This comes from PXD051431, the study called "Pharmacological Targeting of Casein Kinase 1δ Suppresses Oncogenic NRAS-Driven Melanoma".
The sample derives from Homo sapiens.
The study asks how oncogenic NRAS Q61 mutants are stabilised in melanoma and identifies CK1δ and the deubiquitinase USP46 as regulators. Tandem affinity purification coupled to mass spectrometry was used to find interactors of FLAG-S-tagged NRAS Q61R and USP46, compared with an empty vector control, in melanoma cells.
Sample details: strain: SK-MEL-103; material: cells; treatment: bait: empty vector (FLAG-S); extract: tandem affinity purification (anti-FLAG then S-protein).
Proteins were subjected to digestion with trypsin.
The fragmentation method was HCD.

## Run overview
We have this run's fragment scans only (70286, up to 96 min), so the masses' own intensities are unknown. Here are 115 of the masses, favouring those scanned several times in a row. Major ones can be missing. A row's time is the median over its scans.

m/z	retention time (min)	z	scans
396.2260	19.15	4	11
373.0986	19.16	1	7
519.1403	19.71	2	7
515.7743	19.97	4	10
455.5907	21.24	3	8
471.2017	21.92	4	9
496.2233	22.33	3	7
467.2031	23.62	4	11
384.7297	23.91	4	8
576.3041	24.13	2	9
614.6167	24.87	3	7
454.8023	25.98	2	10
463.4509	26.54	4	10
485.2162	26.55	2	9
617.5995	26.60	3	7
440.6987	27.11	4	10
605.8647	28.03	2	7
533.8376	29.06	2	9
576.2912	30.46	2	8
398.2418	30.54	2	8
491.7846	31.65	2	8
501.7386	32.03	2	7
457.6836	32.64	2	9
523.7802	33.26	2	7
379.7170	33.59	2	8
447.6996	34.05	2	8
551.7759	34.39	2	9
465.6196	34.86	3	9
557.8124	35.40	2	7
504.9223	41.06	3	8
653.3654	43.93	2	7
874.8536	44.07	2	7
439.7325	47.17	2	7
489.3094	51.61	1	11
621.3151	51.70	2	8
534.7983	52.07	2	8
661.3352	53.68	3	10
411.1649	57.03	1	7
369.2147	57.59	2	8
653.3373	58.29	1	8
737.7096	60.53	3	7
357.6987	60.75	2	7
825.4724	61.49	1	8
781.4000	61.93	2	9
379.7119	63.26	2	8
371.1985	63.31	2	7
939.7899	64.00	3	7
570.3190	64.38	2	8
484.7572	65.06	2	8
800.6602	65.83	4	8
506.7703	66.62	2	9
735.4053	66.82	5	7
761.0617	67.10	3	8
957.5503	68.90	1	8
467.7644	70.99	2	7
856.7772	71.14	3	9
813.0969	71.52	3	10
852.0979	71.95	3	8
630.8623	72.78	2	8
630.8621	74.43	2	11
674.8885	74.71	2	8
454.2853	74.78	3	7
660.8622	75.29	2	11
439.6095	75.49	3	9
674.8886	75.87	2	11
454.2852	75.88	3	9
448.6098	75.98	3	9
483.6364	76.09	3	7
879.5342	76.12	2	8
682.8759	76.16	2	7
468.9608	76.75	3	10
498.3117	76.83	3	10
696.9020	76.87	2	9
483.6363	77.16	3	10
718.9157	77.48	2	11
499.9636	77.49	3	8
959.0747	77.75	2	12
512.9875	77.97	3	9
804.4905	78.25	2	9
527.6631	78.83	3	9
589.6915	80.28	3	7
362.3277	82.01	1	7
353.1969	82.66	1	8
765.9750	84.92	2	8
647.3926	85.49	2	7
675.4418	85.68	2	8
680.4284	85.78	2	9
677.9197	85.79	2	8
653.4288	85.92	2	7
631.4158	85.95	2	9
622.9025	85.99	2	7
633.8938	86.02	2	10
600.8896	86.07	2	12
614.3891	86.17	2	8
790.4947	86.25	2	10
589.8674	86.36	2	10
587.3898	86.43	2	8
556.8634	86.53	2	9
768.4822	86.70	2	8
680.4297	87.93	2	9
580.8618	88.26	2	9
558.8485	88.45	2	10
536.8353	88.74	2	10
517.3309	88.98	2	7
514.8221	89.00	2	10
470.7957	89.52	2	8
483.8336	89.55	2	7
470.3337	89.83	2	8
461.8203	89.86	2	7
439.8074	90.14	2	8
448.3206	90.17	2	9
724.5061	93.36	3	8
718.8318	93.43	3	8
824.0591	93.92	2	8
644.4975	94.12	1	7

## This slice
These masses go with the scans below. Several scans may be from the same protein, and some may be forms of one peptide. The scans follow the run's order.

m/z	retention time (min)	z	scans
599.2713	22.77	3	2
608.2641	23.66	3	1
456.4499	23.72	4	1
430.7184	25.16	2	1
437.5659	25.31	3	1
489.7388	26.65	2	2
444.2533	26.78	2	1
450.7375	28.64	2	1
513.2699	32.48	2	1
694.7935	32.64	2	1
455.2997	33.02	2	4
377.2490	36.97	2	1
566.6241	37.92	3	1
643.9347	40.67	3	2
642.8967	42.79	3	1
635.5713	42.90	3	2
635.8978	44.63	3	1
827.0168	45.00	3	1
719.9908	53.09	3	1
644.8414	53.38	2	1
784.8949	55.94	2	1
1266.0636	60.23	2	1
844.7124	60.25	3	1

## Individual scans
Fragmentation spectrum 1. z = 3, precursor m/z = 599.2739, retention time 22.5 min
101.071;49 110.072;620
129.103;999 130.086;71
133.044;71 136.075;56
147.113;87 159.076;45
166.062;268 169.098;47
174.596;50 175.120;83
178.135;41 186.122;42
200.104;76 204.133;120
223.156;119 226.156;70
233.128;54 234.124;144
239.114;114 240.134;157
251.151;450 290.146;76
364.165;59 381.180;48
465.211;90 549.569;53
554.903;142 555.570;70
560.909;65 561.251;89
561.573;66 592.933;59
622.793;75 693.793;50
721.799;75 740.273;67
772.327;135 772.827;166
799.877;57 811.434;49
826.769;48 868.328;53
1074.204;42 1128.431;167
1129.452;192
Match: IHTGEKPYQC(cam)DTC(cam)GK as its M+2 isotope, 0.99
Ions assigned: imm Q (101.071), imm H (110.072), y1-H2O (129.103), y1-NH3 (130.086), imm C(cam) (133.044), imm Y (136.075), y1 (147.113), y2-H2O (186.122), y2 (204.133), a2 (223.156), b2 (251.151), y3 (364.165), y4 (465.211), y14+++ (560.909), precursor-NH3+++ (592.933), y12++ (721.799), y6 (740.273), y13++ (772.327), y13++ iso1 (772.827), y7 (868.328), y9 (1128.431)

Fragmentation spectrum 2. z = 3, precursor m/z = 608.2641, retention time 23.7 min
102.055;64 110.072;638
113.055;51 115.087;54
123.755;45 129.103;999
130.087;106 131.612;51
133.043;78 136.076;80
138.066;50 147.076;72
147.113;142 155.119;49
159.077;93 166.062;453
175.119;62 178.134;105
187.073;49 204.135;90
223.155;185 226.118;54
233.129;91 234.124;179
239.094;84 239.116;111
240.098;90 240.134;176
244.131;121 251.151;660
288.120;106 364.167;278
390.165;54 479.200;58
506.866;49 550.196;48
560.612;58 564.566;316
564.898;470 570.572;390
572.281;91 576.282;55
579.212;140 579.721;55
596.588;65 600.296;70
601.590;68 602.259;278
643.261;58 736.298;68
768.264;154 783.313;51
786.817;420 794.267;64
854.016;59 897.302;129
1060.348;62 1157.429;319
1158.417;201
Match: IHTGEKPYEC(cam)DEC(cam)GK, 0.65; else IHTGEKPYEC(cam)EDC(cam)GK, 0.25
Ions assigned, assuming the first: imm E (102.055), imm H (110.072), y1-H2O (129.103), y1-NH3 (130.087), imm C(cam) (133.043), imm Y (136.076), y1 (147.113), internal TG (159.077), internal GE (187.073), y2 (204.135), a2 (223.155), internal HT (239.116), b2 (251.151), internal TGE (288.120), y3 (364.167), internal PYE (390.165), internal PYEC(cam) (550.196), y14+++ (570.572), y9++ (579.212), precursor-H2O+++ (602.259), y10++ (643.261), y12++ (736.298), y6 (768.264), y13++ (786.817), internal PYEC(cam)DE (794.267), y7 (897.302), y9 (1157.429)

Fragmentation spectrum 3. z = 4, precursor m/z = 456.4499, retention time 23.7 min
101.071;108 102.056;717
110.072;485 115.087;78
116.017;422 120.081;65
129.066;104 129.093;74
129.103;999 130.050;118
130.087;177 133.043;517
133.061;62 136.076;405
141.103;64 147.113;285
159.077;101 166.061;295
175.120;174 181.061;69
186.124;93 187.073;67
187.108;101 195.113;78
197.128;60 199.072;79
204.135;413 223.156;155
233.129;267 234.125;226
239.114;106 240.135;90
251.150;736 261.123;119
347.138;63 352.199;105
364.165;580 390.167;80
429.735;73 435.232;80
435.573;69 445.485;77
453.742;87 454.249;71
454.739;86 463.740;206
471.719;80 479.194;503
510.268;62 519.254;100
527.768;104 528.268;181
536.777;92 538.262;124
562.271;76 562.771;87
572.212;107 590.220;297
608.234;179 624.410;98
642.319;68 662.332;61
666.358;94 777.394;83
Match: IHTGEKPYEC(cam)EDC(cam)GK, 0.80; else IHTGEKPYEC(cam)DEC(cam)GK, 0.15
Ions assigned, assuming the first: imm E (102.056), imm H (110.072), y1-H2O (129.103), y1-NH3 (130.087), imm C(cam) (133.043), imm Y (136.076), y1 (147.113), internal TG (159.077), y2-H2O (186.124), internal GE (187.073), y2-NH3 (187.108), y2 (204.135), a2 (223.156), internal PY-CO (233.129), internal HT (239.114), b2 (251.150), internal PY (261.123), y3-NH3 (347.138), b3 (352.199), y3 (364.165), internal PYE (390.167), b8-H2O++ (454.739), b8++ (463.740), y4 (479.194), a5 (510.268), b9-H2O++ (519.254), b5 (538.262), y5-H2O (590.220), y5 (608.234), b6 (666.358)

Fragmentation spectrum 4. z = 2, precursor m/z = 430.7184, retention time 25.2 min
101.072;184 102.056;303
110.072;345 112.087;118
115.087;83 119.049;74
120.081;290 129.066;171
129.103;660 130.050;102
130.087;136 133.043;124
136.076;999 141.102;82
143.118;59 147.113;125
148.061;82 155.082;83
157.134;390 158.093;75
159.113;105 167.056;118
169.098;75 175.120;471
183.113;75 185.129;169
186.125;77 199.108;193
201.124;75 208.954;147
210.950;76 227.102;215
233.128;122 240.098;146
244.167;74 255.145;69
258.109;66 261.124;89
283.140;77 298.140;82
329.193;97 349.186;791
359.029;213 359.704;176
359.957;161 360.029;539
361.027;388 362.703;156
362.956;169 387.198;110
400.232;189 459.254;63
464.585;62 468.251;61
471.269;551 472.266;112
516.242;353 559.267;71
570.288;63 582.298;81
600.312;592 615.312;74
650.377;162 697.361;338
Match: YPEAAGPR, 0.99
Ions assigned: imm E (102.056), imm R-NH3 (112.087), imm Y (136.076), y1-NH3 (158.093), y1 (175.120), a2 (233.128), y2-NH3 (255.145), b2 (261.124), internal PEA (298.140), y3 (329.193), y7++ (349.186), y4 (400.232), y5 (471.269), y6-H2O (582.298), y6 (600.312), y7 (697.361)

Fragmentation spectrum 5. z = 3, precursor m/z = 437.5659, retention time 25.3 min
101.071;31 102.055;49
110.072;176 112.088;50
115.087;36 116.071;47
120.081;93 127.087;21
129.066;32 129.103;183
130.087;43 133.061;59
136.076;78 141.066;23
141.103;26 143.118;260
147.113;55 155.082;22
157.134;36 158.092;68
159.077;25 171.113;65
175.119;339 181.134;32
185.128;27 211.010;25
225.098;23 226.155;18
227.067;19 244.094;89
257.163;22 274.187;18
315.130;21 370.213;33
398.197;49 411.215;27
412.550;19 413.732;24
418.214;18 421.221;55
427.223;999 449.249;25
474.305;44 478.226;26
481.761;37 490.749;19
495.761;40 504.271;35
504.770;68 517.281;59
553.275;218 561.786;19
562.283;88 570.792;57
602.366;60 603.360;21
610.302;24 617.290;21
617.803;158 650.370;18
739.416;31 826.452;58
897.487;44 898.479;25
Match: AVDQASHQSLVR, 0.99
Ions assigned: imm Q (101.071), imm H (110.072), imm R-NH3 (112.088), a2 (143.118), y1-NH3 (158.092), b2 (171.113), y1 (175.119), y2-NH3 (257.163), y2 (274.187), internal DQA (315.130), y6++ (370.213), y7++ (413.732), y8++ (449.249), y4 (474.305), y9-H2O++ (504.271), y9-NH3++ (504.770), y10-H2O++ (561.786), y10-NH3++ (562.283), y10++ (570.792), y5 (602.366), y6 (739.416), y7 (826.452), y8 (897.487)

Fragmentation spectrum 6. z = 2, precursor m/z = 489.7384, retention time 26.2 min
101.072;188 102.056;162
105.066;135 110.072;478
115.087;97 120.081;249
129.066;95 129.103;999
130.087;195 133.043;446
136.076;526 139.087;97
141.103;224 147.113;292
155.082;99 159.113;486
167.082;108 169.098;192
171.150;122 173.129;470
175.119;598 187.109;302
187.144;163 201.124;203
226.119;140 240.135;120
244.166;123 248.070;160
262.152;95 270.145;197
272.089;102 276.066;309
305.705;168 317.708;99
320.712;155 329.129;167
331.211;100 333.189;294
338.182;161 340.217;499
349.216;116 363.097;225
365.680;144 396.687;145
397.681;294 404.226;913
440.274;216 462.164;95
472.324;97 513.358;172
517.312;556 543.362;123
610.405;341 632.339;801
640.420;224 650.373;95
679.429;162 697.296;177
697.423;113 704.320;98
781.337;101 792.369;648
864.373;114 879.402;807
Match: VSC(cam)DIAASR, 0.99
Ions assigned: imm C(cam) (133.043), a2 (159.113), b2-H2O (169.098), y1 (175.119), b2 (187.109), y2 (262.152), b3-H2O (329.129), y3 (333.189), internal SC(cam)D (363.097), y7++ (396.687), y4 (404.226), b4 (462.164), y5 (517.312), y6 (632.339), y7 (792.369), y8 (879.402)

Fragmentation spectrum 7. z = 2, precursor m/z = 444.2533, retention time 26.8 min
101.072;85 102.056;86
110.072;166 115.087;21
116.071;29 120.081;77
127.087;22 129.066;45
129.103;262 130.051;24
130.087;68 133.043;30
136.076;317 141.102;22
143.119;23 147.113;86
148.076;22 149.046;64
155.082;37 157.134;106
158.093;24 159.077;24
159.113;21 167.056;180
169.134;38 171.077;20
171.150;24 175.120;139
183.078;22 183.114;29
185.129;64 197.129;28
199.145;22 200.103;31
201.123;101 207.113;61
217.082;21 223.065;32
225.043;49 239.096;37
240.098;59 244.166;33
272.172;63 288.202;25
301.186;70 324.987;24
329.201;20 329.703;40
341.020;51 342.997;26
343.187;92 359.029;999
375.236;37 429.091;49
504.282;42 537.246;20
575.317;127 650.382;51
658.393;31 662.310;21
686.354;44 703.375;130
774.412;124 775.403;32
Match: IAQAESLR, 0.99
Ions assigned: imm Q (101.072), imm E (102.056), a2 (157.134), y1-NH3 (158.093), y1 (175.120), b2 (185.129), y2 (288.202), y6-H2O++ (343.187), y3 (375.236), y4 (504.282), y5 (575.317), y6-NH3 (686.354), y6 (703.375), y7 (774.412)

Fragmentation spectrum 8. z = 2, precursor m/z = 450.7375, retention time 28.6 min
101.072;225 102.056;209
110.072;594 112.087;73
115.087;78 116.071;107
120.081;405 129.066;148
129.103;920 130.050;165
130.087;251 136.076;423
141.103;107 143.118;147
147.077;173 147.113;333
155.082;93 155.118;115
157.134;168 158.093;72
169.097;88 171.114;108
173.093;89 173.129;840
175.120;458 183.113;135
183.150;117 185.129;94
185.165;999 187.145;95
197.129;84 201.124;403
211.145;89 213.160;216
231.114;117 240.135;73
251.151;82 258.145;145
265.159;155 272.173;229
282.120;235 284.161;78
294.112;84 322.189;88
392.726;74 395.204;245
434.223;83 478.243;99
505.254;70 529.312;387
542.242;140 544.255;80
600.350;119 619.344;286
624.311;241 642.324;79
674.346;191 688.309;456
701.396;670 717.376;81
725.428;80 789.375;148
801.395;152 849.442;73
Match: VLSGHLM(ox)Q, 0.75
Ions assigned: imm Q (101.072), imm H (110.072), y1-H2O (129.066), y1-NH3 (130.050), y1 (147.077), a2 (185.165), b2 (213.160), internal LSG-H2O (240.135), internal LSG (258.145), internal SGH (282.120), y2 (294.112), internal LSGH (395.204), y4 (544.255), y6-CH4SO (624.311), y6 (688.309), y7 (801.395)

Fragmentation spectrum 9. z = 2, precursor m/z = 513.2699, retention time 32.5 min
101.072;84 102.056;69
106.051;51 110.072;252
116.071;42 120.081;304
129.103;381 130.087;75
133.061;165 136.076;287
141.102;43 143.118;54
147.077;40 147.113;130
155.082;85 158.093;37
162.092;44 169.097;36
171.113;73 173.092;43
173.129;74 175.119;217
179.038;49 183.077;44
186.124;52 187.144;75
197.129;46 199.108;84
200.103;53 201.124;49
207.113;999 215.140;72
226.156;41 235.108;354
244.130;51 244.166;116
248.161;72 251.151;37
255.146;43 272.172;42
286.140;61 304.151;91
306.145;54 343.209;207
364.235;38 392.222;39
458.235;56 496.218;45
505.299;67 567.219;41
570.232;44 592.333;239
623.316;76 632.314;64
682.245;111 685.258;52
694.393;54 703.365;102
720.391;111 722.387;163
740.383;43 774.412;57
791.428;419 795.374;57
Match: SFAQSSGLTK, 0.99
Ions assigned: imm Q (101.072), imm F (120.081), y1-H2O (129.103), y1-NH3 (130.087), internal GL-CO (143.118), y1 (147.113), internal GL (171.113), internal LT-CO (187.144), internal LT-H2O (197.129), internal AQ (200.103), a2 (207.113), internal LT (215.140), b2 (235.108), y2 (248.161), b3 (306.145), y5 (505.299), y6 (592.333), y7-NH3 (703.365), y7 (720.391), y8 (791.428)

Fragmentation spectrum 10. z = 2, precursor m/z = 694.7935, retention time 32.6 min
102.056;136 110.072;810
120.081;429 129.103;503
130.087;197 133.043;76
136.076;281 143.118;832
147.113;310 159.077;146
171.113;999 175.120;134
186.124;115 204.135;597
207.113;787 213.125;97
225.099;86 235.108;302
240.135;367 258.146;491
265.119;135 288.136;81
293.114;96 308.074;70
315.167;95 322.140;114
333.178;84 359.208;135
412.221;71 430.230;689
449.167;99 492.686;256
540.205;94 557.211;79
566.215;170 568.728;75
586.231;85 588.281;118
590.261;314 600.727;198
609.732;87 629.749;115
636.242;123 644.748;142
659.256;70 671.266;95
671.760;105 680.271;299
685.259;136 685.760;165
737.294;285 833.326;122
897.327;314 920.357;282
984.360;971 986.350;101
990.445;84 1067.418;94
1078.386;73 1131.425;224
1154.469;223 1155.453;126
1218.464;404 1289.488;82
Match: VASFSC(cam)M(ox)C(cam)PEGK, 0.99
Ions assigned: imm E (102.056), imm F (120.081), y1-H2O (129.103), y1-NH3 (130.087), imm C(cam) (133.043), a2 (143.118), y1 (147.113), internal AS (159.077), b2 (171.113), y2-H2O (186.124), y2 (204.135), internal SF-CO (207.113), internal SF (235.108), b3-H2O (240.135), b3 (258.146), internal C(cam)M(ox) (308.074), y3-H2O (315.167), internal SFS (322.140), y3 (333.178), y4-H2O (412.221), y4 (430.230), y7++ (449.167), y8++ (492.686), y9-H2O++ (557.211), y9++ (566.215), y5 (590.261), y10-H2O++ (600.727), y10++ (609.732), y11-H2O++ (636.242), y6 (737.294), y7-CH4SO (833.326), y7 (897.327), y8-CH4SO (920.357), y8 (984.360), y9 (1131.425), y10-CH4SO (1154.469), y10 (1218.464), y11 (1289.488)

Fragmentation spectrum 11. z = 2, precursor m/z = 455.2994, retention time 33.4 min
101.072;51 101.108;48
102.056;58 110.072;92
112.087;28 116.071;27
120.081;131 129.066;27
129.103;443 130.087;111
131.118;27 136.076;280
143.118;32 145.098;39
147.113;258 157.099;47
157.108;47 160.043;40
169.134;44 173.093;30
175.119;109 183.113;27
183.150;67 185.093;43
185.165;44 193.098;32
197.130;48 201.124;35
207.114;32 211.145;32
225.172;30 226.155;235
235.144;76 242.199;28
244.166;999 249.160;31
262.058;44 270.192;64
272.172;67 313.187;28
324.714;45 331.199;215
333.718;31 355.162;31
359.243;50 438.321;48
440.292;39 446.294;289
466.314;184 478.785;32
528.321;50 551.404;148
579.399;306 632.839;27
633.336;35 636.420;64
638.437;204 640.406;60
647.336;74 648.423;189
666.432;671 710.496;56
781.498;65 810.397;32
Match: RIPVLSPK, 0.99
Ions assigned: imm K (101.108), imm R-NH3 (112.087), y1-H2O (129.103), y1-NH3 (130.087), y1 (147.113), internal SP-CO (157.099), internal PV-CO (169.134), internal LS-H2O (183.113), internal IP-CO (183.150), internal SP (185.093), internal PV (197.130), internal LS (201.124), internal IP (211.145), y2-H2O (226.155), a2 (242.199), y2 (244.166), b2 (270.192), y3-H2O (313.187), b6-H2O++ (324.714), y3 (331.199), b6++ (333.718), a4 (438.321), precursor-H2O++ (446.294), b4 (466.314), a5 (551.404), b5 (579.399), a6 (638.437), y6 (640.406), b6-H2O (648.423), b6 (666.432)

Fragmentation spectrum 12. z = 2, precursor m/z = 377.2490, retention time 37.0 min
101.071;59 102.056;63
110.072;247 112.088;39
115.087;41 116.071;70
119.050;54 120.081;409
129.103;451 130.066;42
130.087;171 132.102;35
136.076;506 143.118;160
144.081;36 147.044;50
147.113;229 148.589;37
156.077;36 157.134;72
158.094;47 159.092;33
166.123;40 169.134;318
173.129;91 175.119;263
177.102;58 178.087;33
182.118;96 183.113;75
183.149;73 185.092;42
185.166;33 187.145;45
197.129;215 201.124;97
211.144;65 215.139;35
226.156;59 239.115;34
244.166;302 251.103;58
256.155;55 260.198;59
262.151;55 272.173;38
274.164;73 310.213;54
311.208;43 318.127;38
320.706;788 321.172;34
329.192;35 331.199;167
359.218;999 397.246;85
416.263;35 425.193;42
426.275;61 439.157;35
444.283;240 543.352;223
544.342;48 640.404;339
Relative to scan 11, the neutral mass is about 156.10 Da lighter. Shared peaks include that scan's y1, y2, y3 and y6. Shifted by that mass: that scan's b4 to 310.213 (b3 here).
Match: IPVLSPK, 0.99
Ions assigned: y1-H2O (129.103), y1-NH3 (130.087), y1 (147.113), a2 (183.149), b2 (211.144), y2-H2O (226.156), y2 (244.166), b3 (310.213), y6++ (320.706), y3 (331.199), internal PVLS (397.246), y4-H2O (426.275), y4 (444.283), y5 (543.352), y6 (640.404)

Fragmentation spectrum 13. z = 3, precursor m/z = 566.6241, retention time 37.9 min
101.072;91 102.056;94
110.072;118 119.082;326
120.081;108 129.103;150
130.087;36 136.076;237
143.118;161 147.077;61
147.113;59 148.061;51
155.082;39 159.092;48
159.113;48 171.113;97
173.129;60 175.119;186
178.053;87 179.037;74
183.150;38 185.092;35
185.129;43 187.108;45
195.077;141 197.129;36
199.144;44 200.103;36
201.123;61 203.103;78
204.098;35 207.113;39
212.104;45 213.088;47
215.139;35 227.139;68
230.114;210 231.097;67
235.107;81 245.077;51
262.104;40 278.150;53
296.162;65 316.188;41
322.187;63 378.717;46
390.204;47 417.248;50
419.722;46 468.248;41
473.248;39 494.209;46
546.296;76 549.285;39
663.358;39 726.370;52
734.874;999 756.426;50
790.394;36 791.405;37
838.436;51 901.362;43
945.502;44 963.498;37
Match: TQPGREEGSPLELER, 0.85
Ions assigned: imm Q (101.072), imm E (102.056), y1 (175.119), b2-H2O (212.104), b2-NH3 (213.088), b2 (230.114), y6++ (378.717), y3 (417.248), y13++ (734.874), y6 (756.426), y14-NH3++ (790.394)

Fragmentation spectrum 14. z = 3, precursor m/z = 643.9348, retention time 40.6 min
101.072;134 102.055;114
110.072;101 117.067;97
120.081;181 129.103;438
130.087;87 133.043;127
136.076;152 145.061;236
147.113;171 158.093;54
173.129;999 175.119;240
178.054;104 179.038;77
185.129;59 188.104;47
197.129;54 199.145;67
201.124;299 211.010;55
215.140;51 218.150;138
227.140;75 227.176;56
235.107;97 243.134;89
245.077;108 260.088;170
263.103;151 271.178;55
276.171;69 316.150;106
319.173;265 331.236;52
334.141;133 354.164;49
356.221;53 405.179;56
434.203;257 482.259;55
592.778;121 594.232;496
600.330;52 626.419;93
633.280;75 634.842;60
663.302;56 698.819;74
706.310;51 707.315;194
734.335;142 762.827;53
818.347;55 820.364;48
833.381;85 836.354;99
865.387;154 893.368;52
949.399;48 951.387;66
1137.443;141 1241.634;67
Match: SGDEEFKGEDELC(cam)DSGR, 0.99
Ions assigned: imm E (102.055), a2 (117.067), imm F (120.081), imm C(cam) (133.043), b2 (145.061), y1-NH3 (158.093), y1 (175.119), b3 (260.088), y3 (319.173), y6++ (354.164), y4 (434.203), y5 (594.232), y11++ (633.280), y6 (707.315), y13-NH3++ (762.827), y7-H2O (818.347), y7 (836.354), y15++ (893.368), y8 (951.387), y10 (1137.443)

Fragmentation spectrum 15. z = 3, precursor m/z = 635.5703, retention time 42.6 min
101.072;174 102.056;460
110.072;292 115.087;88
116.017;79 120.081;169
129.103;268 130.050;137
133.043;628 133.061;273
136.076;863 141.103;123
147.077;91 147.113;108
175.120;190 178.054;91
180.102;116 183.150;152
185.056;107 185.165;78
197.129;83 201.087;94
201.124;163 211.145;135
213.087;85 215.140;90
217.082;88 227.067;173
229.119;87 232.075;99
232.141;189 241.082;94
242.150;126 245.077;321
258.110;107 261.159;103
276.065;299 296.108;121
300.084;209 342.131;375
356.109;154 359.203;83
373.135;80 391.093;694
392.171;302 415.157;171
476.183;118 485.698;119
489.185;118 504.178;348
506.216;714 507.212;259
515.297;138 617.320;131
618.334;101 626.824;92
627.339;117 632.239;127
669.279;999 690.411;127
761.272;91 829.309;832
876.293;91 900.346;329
Match: DC(cam)DLQEDEAC(cam)YNC(cam)GR, 0.99
Ions assigned: imm Q (101.072), imm E (102.056), imm C(cam) (133.043), imm Y (136.076), y1 (175.120), internal EA (201.087), internal DL-CO (201.124), internal ED-CO (217.082), internal ED-H2O (227.067), internal DL (229.119), internal AC(cam) (232.075), y2 (232.141), internal LQ (242.150), internal ED (245.077), internal QE (258.110), b2 (276.065), internal QED (373.135), b3 (391.093), y3 (392.171), y6++ (415.157), a4 (476.183), y4-NH3 (489.185), b4 (504.178), y4 (506.216), b5 (632.239), y5 (669.279), b6 (761.272), y6 (829.309), y7 (900.346)

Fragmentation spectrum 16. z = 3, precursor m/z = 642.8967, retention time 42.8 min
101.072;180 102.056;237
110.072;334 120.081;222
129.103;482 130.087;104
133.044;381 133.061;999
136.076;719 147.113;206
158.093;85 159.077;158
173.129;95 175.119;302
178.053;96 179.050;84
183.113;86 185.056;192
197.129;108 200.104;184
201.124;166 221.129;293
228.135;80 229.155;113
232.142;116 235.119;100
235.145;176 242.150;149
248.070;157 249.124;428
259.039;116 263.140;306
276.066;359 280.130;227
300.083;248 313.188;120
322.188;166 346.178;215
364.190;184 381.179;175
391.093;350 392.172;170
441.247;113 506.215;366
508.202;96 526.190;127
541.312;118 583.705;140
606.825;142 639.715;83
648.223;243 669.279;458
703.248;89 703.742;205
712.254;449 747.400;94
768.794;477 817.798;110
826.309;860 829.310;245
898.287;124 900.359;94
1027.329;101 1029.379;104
Compared with scan 15, this peptide measures about 21.98 Da heavier. The peaks in common include scan 15's b2, b3, y1, y2, y3, y4, y5 and y6.
Match: DC(cam)DLQEDEAC(cam)YNC(cam)GR with a sodium ion in place of a proton (+21.982 Da) (unlocalised), 0.90
Ions assigned: imm Q (101.072), imm E (102.056), imm C(cam) (133.044), imm Y (136.076), y1-NH3 (158.093), y1 (175.119), y2 (232.142), internal LQ (242.150), a2 (248.070), b2 (276.066), b3 (391.093), y3 (392.172), y4 (506.215), internal LQED(na) (508.202), y9++ (583.705), y10-NH3++ (639.715), y10++ (648.223), y5 (669.279), y11-H2O++ (703.248), y11-NH3++ (703.742), y11++ (712.254), y12++ (768.794), y13-NH3++ (817.798), y13++ (826.309), y6 (829.310), b7 (898.287), b8 (1027.329)

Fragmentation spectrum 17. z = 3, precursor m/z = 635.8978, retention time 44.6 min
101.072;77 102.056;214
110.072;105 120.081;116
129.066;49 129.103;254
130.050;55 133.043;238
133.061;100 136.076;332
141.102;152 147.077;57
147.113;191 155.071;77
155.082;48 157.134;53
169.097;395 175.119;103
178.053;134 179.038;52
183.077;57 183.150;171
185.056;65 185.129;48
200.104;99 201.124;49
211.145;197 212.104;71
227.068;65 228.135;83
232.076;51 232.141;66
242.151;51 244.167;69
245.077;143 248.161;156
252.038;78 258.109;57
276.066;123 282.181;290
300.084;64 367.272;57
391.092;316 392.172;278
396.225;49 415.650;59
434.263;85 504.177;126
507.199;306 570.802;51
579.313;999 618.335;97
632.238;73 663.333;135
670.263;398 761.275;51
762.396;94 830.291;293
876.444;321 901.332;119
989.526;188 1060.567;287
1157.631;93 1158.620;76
Relative to scan 15, this peptide measures about 0.98 Da heavier. Recurring here: that scan's b2, b3, b4, b5, b6, y1, y2 and y3. Moved by the same mass, divided by the ion's charge: that scan's y4 to 507.199, y5 to 670.263, y6 to 830.291, y6++ to 415.650, y7 to 901.332.
Match: DC(cam)DLQEDEAC(cam)YN(deam)C(cam)GR, 0.99
Ions assigned: imm Q (101.072), imm E (102.056), imm C(cam) (133.043), imm Y (136.076), y1 (175.119), y2 (232.141), b2 (276.066), b3 (391.092), y3 (392.172), y6++ (415.650), b4 (504.177), y4 (507.199), b5 (632.238), y5 (670.263), b6 (761.275), y6 (830.291), y7 (901.332)

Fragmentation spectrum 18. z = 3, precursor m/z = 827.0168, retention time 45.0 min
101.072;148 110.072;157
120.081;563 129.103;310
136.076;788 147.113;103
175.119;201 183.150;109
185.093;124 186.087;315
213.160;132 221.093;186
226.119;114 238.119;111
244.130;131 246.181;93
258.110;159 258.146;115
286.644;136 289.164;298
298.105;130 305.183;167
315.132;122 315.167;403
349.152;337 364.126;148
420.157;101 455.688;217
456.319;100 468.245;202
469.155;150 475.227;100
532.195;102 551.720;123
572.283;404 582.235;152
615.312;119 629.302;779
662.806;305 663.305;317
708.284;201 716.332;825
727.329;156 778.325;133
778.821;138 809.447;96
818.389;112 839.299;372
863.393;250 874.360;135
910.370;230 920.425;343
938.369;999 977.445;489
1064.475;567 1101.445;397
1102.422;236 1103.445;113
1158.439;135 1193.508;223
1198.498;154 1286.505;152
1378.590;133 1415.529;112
Match: (pyro)-QDHPSSM(ox)GVYGQESGGFSGPGENR, 0.99
Ions assigned: imm Q (101.072), imm H (110.072), imm F (120.081), imm Y (136.076), y1 (175.119), internal PS (185.093), internal GQ (186.087), internal YG (221.093), y4++ (238.119), internal QE (258.110), y5++ (286.644), y2 (289.164), internal GQE (315.132), internal YGQ (349.152), b3 (364.126), b8++ (420.157), y4 (475.227), y5 (572.283), y6 (629.302), b13++ (708.284), y7 (716.332), b8 (839.299), y8 (863.393), a9 (910.370), y9 (920.425), b9 (938.369), y10 (977.445), y11 (1064.475), b10 (1101.445), b11 (1158.439), y12 (1193.508), b12 (1286.505), y14 (1378.590)

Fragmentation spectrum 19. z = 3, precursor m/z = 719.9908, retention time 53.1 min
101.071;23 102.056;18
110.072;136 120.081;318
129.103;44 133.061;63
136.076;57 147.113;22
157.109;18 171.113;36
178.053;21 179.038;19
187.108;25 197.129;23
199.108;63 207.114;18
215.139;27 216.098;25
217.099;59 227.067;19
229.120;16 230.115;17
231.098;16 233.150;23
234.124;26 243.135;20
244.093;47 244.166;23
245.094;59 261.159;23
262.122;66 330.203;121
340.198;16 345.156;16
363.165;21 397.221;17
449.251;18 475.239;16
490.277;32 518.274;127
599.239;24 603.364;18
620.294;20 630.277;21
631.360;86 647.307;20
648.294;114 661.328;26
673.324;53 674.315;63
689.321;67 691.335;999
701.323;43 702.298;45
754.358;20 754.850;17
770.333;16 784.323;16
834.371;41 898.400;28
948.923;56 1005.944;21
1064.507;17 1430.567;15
Match: FNTQC(cam)TRPDC(cam)TFYHPTI, 0.90
Ions assigned: imm Q (101.071), imm H (110.072), imm F (120.081), imm Y (136.076), y2-H2O (215.139), y2 (233.150), a2 (234.124), b2-NH3 (245.094), b2 (262.122), y3 (330.203), b3-H2O (345.156), b3 (363.165), y4-H2O (449.251), y12++ (754.358), y13++ (834.371), y14++ (898.400), y15++ (948.923), y16++ (1005.944)

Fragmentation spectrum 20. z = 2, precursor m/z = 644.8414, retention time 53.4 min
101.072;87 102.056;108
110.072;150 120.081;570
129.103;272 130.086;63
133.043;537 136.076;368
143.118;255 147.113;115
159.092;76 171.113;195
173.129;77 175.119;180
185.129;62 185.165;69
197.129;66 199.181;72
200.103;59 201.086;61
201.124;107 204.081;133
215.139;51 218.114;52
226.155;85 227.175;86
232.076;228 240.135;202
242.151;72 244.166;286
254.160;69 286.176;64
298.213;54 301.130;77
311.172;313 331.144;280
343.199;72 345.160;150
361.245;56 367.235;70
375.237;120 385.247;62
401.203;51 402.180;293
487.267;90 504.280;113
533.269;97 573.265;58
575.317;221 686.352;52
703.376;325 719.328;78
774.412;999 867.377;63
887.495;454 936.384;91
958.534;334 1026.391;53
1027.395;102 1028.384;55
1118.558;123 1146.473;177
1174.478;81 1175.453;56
Against scan 7, the neutral mass is about 401.18 Da heavier. Recurring here: that scan's y1, y3, y4, y5, y6 and y7.
Match: GLC(cam)AIAQAESLR, 0.99
Ions assigned: imm Q (101.072), imm E (102.056), imm C(cam) (133.043), a2 (143.118), b2 (171.113), y1 (175.119), b3 (331.144), internal LC(cam)A (345.160), y3 (375.237), internal AESL (401.203), b4 (402.180), y4 (504.280), y5 (575.317), y6-NH3 (686.352), y6 (703.376), y7 (774.412), y8 (887.495), y9 (958.534), y10 (1118.558)

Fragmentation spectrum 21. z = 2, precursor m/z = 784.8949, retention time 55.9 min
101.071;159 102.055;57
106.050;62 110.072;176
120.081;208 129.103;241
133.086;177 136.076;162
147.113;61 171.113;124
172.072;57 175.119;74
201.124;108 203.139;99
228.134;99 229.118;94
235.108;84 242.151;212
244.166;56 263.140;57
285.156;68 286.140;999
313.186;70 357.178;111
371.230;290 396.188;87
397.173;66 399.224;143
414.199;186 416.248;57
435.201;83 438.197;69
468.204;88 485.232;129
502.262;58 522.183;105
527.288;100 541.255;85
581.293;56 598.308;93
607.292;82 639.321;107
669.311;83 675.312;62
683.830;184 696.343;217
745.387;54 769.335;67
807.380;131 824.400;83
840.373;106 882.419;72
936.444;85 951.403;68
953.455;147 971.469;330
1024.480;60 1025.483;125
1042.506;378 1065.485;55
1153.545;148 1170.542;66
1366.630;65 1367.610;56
Match: IGDLQAFQGHGAGNLA, 0.99
Ions assigned: imm Q (101.071), imm H (110.072), imm F (120.081), b2 (171.113), internal GN (172.072), internal DL-CO (201.124), y2 (203.139), internal NL (228.134), internal DL (229.118), internal LQ (242.151), internal GNL (285.156), b3 (286.140), internal LQA (313.186), y4-NH3 (357.178), a4 (371.230), b4 (399.224), internal GDLQ (414.199), y6-NH3 (485.232), y6 (502.262), b5 (527.288), b6-NH3 (581.293), y7 (639.321), b14-NH3++ (675.312), b14++ (683.830), y8 (696.343), b7 (745.387), y9-NH3 (807.380), y9 (824.400), y10 (971.469), y11-NH3 (1025.483), y11 (1042.506), y12-NH3 (1153.545)

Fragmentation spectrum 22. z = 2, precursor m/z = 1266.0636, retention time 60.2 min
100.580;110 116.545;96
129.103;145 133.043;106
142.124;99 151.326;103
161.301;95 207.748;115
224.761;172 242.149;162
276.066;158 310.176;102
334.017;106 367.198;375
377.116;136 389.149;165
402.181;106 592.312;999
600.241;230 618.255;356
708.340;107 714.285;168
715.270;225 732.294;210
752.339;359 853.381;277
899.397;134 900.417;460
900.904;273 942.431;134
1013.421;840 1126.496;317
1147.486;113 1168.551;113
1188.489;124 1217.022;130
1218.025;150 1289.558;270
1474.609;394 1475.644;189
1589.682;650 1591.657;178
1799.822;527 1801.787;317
Match: GALC(cam)DTNPLN(deam)GQYIC(cam)TC(cam)PQGYK, 0.60; else GALC(cam)DTNPLNGQ(deam)YIC(cam)TC(cam)PQGYK, 0.35
Ions assigned, assuming the first: y1-H2O (129.103), imm C(cam) (133.043), b3 (242.149), internal C(cam)D (276.066), y2 (310.176), y3 (367.198), internal C(cam)DT (377.116), internal LC(cam)D (389.149), b4 (402.181), y5 (592.312), b6-H2O (600.241), b6 (618.255), b7-H2O (714.285), b7-NH3 (715.270), b7 (732.294), y6 (752.339), y7 (853.381), y15++ (900.417), b9 (942.431), y8 (1013.421), y9 (1126.496), y10 (1289.558), y13 (1589.682), y15 (1799.822)

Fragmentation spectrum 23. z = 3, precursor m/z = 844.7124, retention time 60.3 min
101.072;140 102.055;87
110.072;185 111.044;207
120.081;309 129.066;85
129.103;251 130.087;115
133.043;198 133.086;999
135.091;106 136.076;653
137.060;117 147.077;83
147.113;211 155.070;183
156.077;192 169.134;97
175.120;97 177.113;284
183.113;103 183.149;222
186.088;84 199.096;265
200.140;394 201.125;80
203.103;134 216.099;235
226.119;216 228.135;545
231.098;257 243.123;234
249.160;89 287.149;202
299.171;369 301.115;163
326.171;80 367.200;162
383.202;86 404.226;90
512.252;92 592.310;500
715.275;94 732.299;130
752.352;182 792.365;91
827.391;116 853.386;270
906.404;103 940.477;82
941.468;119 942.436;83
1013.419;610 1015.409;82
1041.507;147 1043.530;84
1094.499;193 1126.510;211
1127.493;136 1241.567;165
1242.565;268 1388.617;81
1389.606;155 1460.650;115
Match: GALC(cam)DTNPLN(deam)GQYIC(cam)TC(cam)PQGYK as its M+1 isotope, 0.65; else GALC(cam)DTNPLNGQYIC(cam)TC(cam)PQGYK as its M+2 isotope, 0.20; else GALC(cam)DTNPLNGQ(deam)YIC(cam)TC(cam)PQGYK as its M+1 isotope, 0.05
Ions assigned, assuming the first: a2 (101.072), b2 (129.066), y1-H2O (129.103), y1-NH3 (130.087), imm C(cam) (133.043), imm Y (136.076), y2-NH3++ (147.077), y1 (147.113), internal N(deam)GQ (301.115), internal PLN(deam) (326.171), y3 (367.200), y5 (592.310), b7-NH3 (715.275), b7 (732.299), y6 (752.352), y7 (853.386), b9 (942.436), y8 (1013.419), y9 (1126.510), b12 (1242.565)

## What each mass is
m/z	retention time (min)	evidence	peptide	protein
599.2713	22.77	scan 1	IHTGEKPYQC(cam)DTC(cam)GK as its M+2 isotope	ZKSCAN4
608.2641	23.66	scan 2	IHTGEKPYEC(cam)DEC(cam)GK (uncertain)	-
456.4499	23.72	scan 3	IHTGEKPYEC(cam)EDC(cam)GK (uncertain)	ZKSCAN4 (or a close relative), if the peptide is right
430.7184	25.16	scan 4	YPEAAGPR	ZKSCAN4 (or a close relative)
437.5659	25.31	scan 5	AVDQASHQSLVR	MYO18A
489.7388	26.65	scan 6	VSC(cam)DIAASR	NOTCH2
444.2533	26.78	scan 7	IAQAESLR	RPS3
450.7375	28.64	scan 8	VLSGHLM(ox)Q (uncertain)	ZC3H14, if the peptide is right
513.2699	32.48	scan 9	SFAQSSGLTK	ZKSCAN4
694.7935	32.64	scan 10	VASFSC(cam)M(ox)C(cam)PEGK	NOTCH2
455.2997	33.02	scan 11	RIPVLSPK	ZC3H14
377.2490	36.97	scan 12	IPVLSPK	ZC3H14
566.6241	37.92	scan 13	TQPGREEGSPLELER	SLC3A2
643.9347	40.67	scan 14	SGDEEFKGEDELC(cam)DSGR	AKAP8
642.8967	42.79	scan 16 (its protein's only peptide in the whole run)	DC(cam)DLQEDEAC(cam)YNC(cam)GR with a sodium ion in place of a proton (+21.982 Da) (unlocalised)	CNBP (rests on one peptide)
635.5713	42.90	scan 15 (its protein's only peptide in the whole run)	DC(cam)DLQEDEAC(cam)YNC(cam)GR	CNBP (rests on one peptide)
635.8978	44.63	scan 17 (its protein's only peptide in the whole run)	DC(cam)DLQEDEAC(cam)YN(deam)C(cam)GR	CNBP (rests on one peptide)
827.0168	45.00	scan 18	(pyro)-QDHPSSM(ox)GVYGQESGGFSGPGENR	EWSR1
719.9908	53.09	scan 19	FNTQC(cam)TRPDC(cam)TFYHPTI	ZC3H14
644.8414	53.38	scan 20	GLC(cam)AIAQAESLR	RPS3
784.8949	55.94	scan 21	IGDLQAFQGHGAGNLA	SLC3A2
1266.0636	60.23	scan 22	GALC(cam)DTNPLN(deam)GQYIC(cam)TC(cam)PQGYK (site uncertain)	NOTCH2
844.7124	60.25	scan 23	GALC(cam)DTNPLN(deam)GQYIC(cam)TC(cam)PQGYK as its M+1 isotope (uncertain)	NOTCH2

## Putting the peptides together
- Scans 1, 4 and 9: 3 peptides of Zinc finger protein with KRAB and SCAN domains 4 (ZKSCAN4, Q969J2). These scans cover residues 61-68, 328-337 and 508-522 of its 545 residues. 1 of the peptides could also come from a close relative. Scan 3 may belong here too.
- Scans 6, 10, 22 and 23: 3 peptides of Neurogenic locus notch homolog protein 2 (NOTCH2, Q04721). These scans cover residues 357-368, 387-408 and 1103-1111 of its 2471 residues.
- Scans 7 and 20: 2 peptides of Small ribosomal subunit protein uS3 (RPS3, P23396). These scans cover residues 95-106 of its 243 residues.
- Scans 11, 12 and 19: 3 peptides of Zinc finger CCCH domain-containing protein 14 (ZC3H14, Q6PJT7). These scans cover residues 660-667 and 703-719 of its 736 residues. Scan 8 may belong here too.
- Scans 13 and 21: 2 peptides of Amino acid transporter heavy chain SLC3A2 (SLC3A2, P08195). These scans cover residues 227-242 and 599-613 of its 630 residues.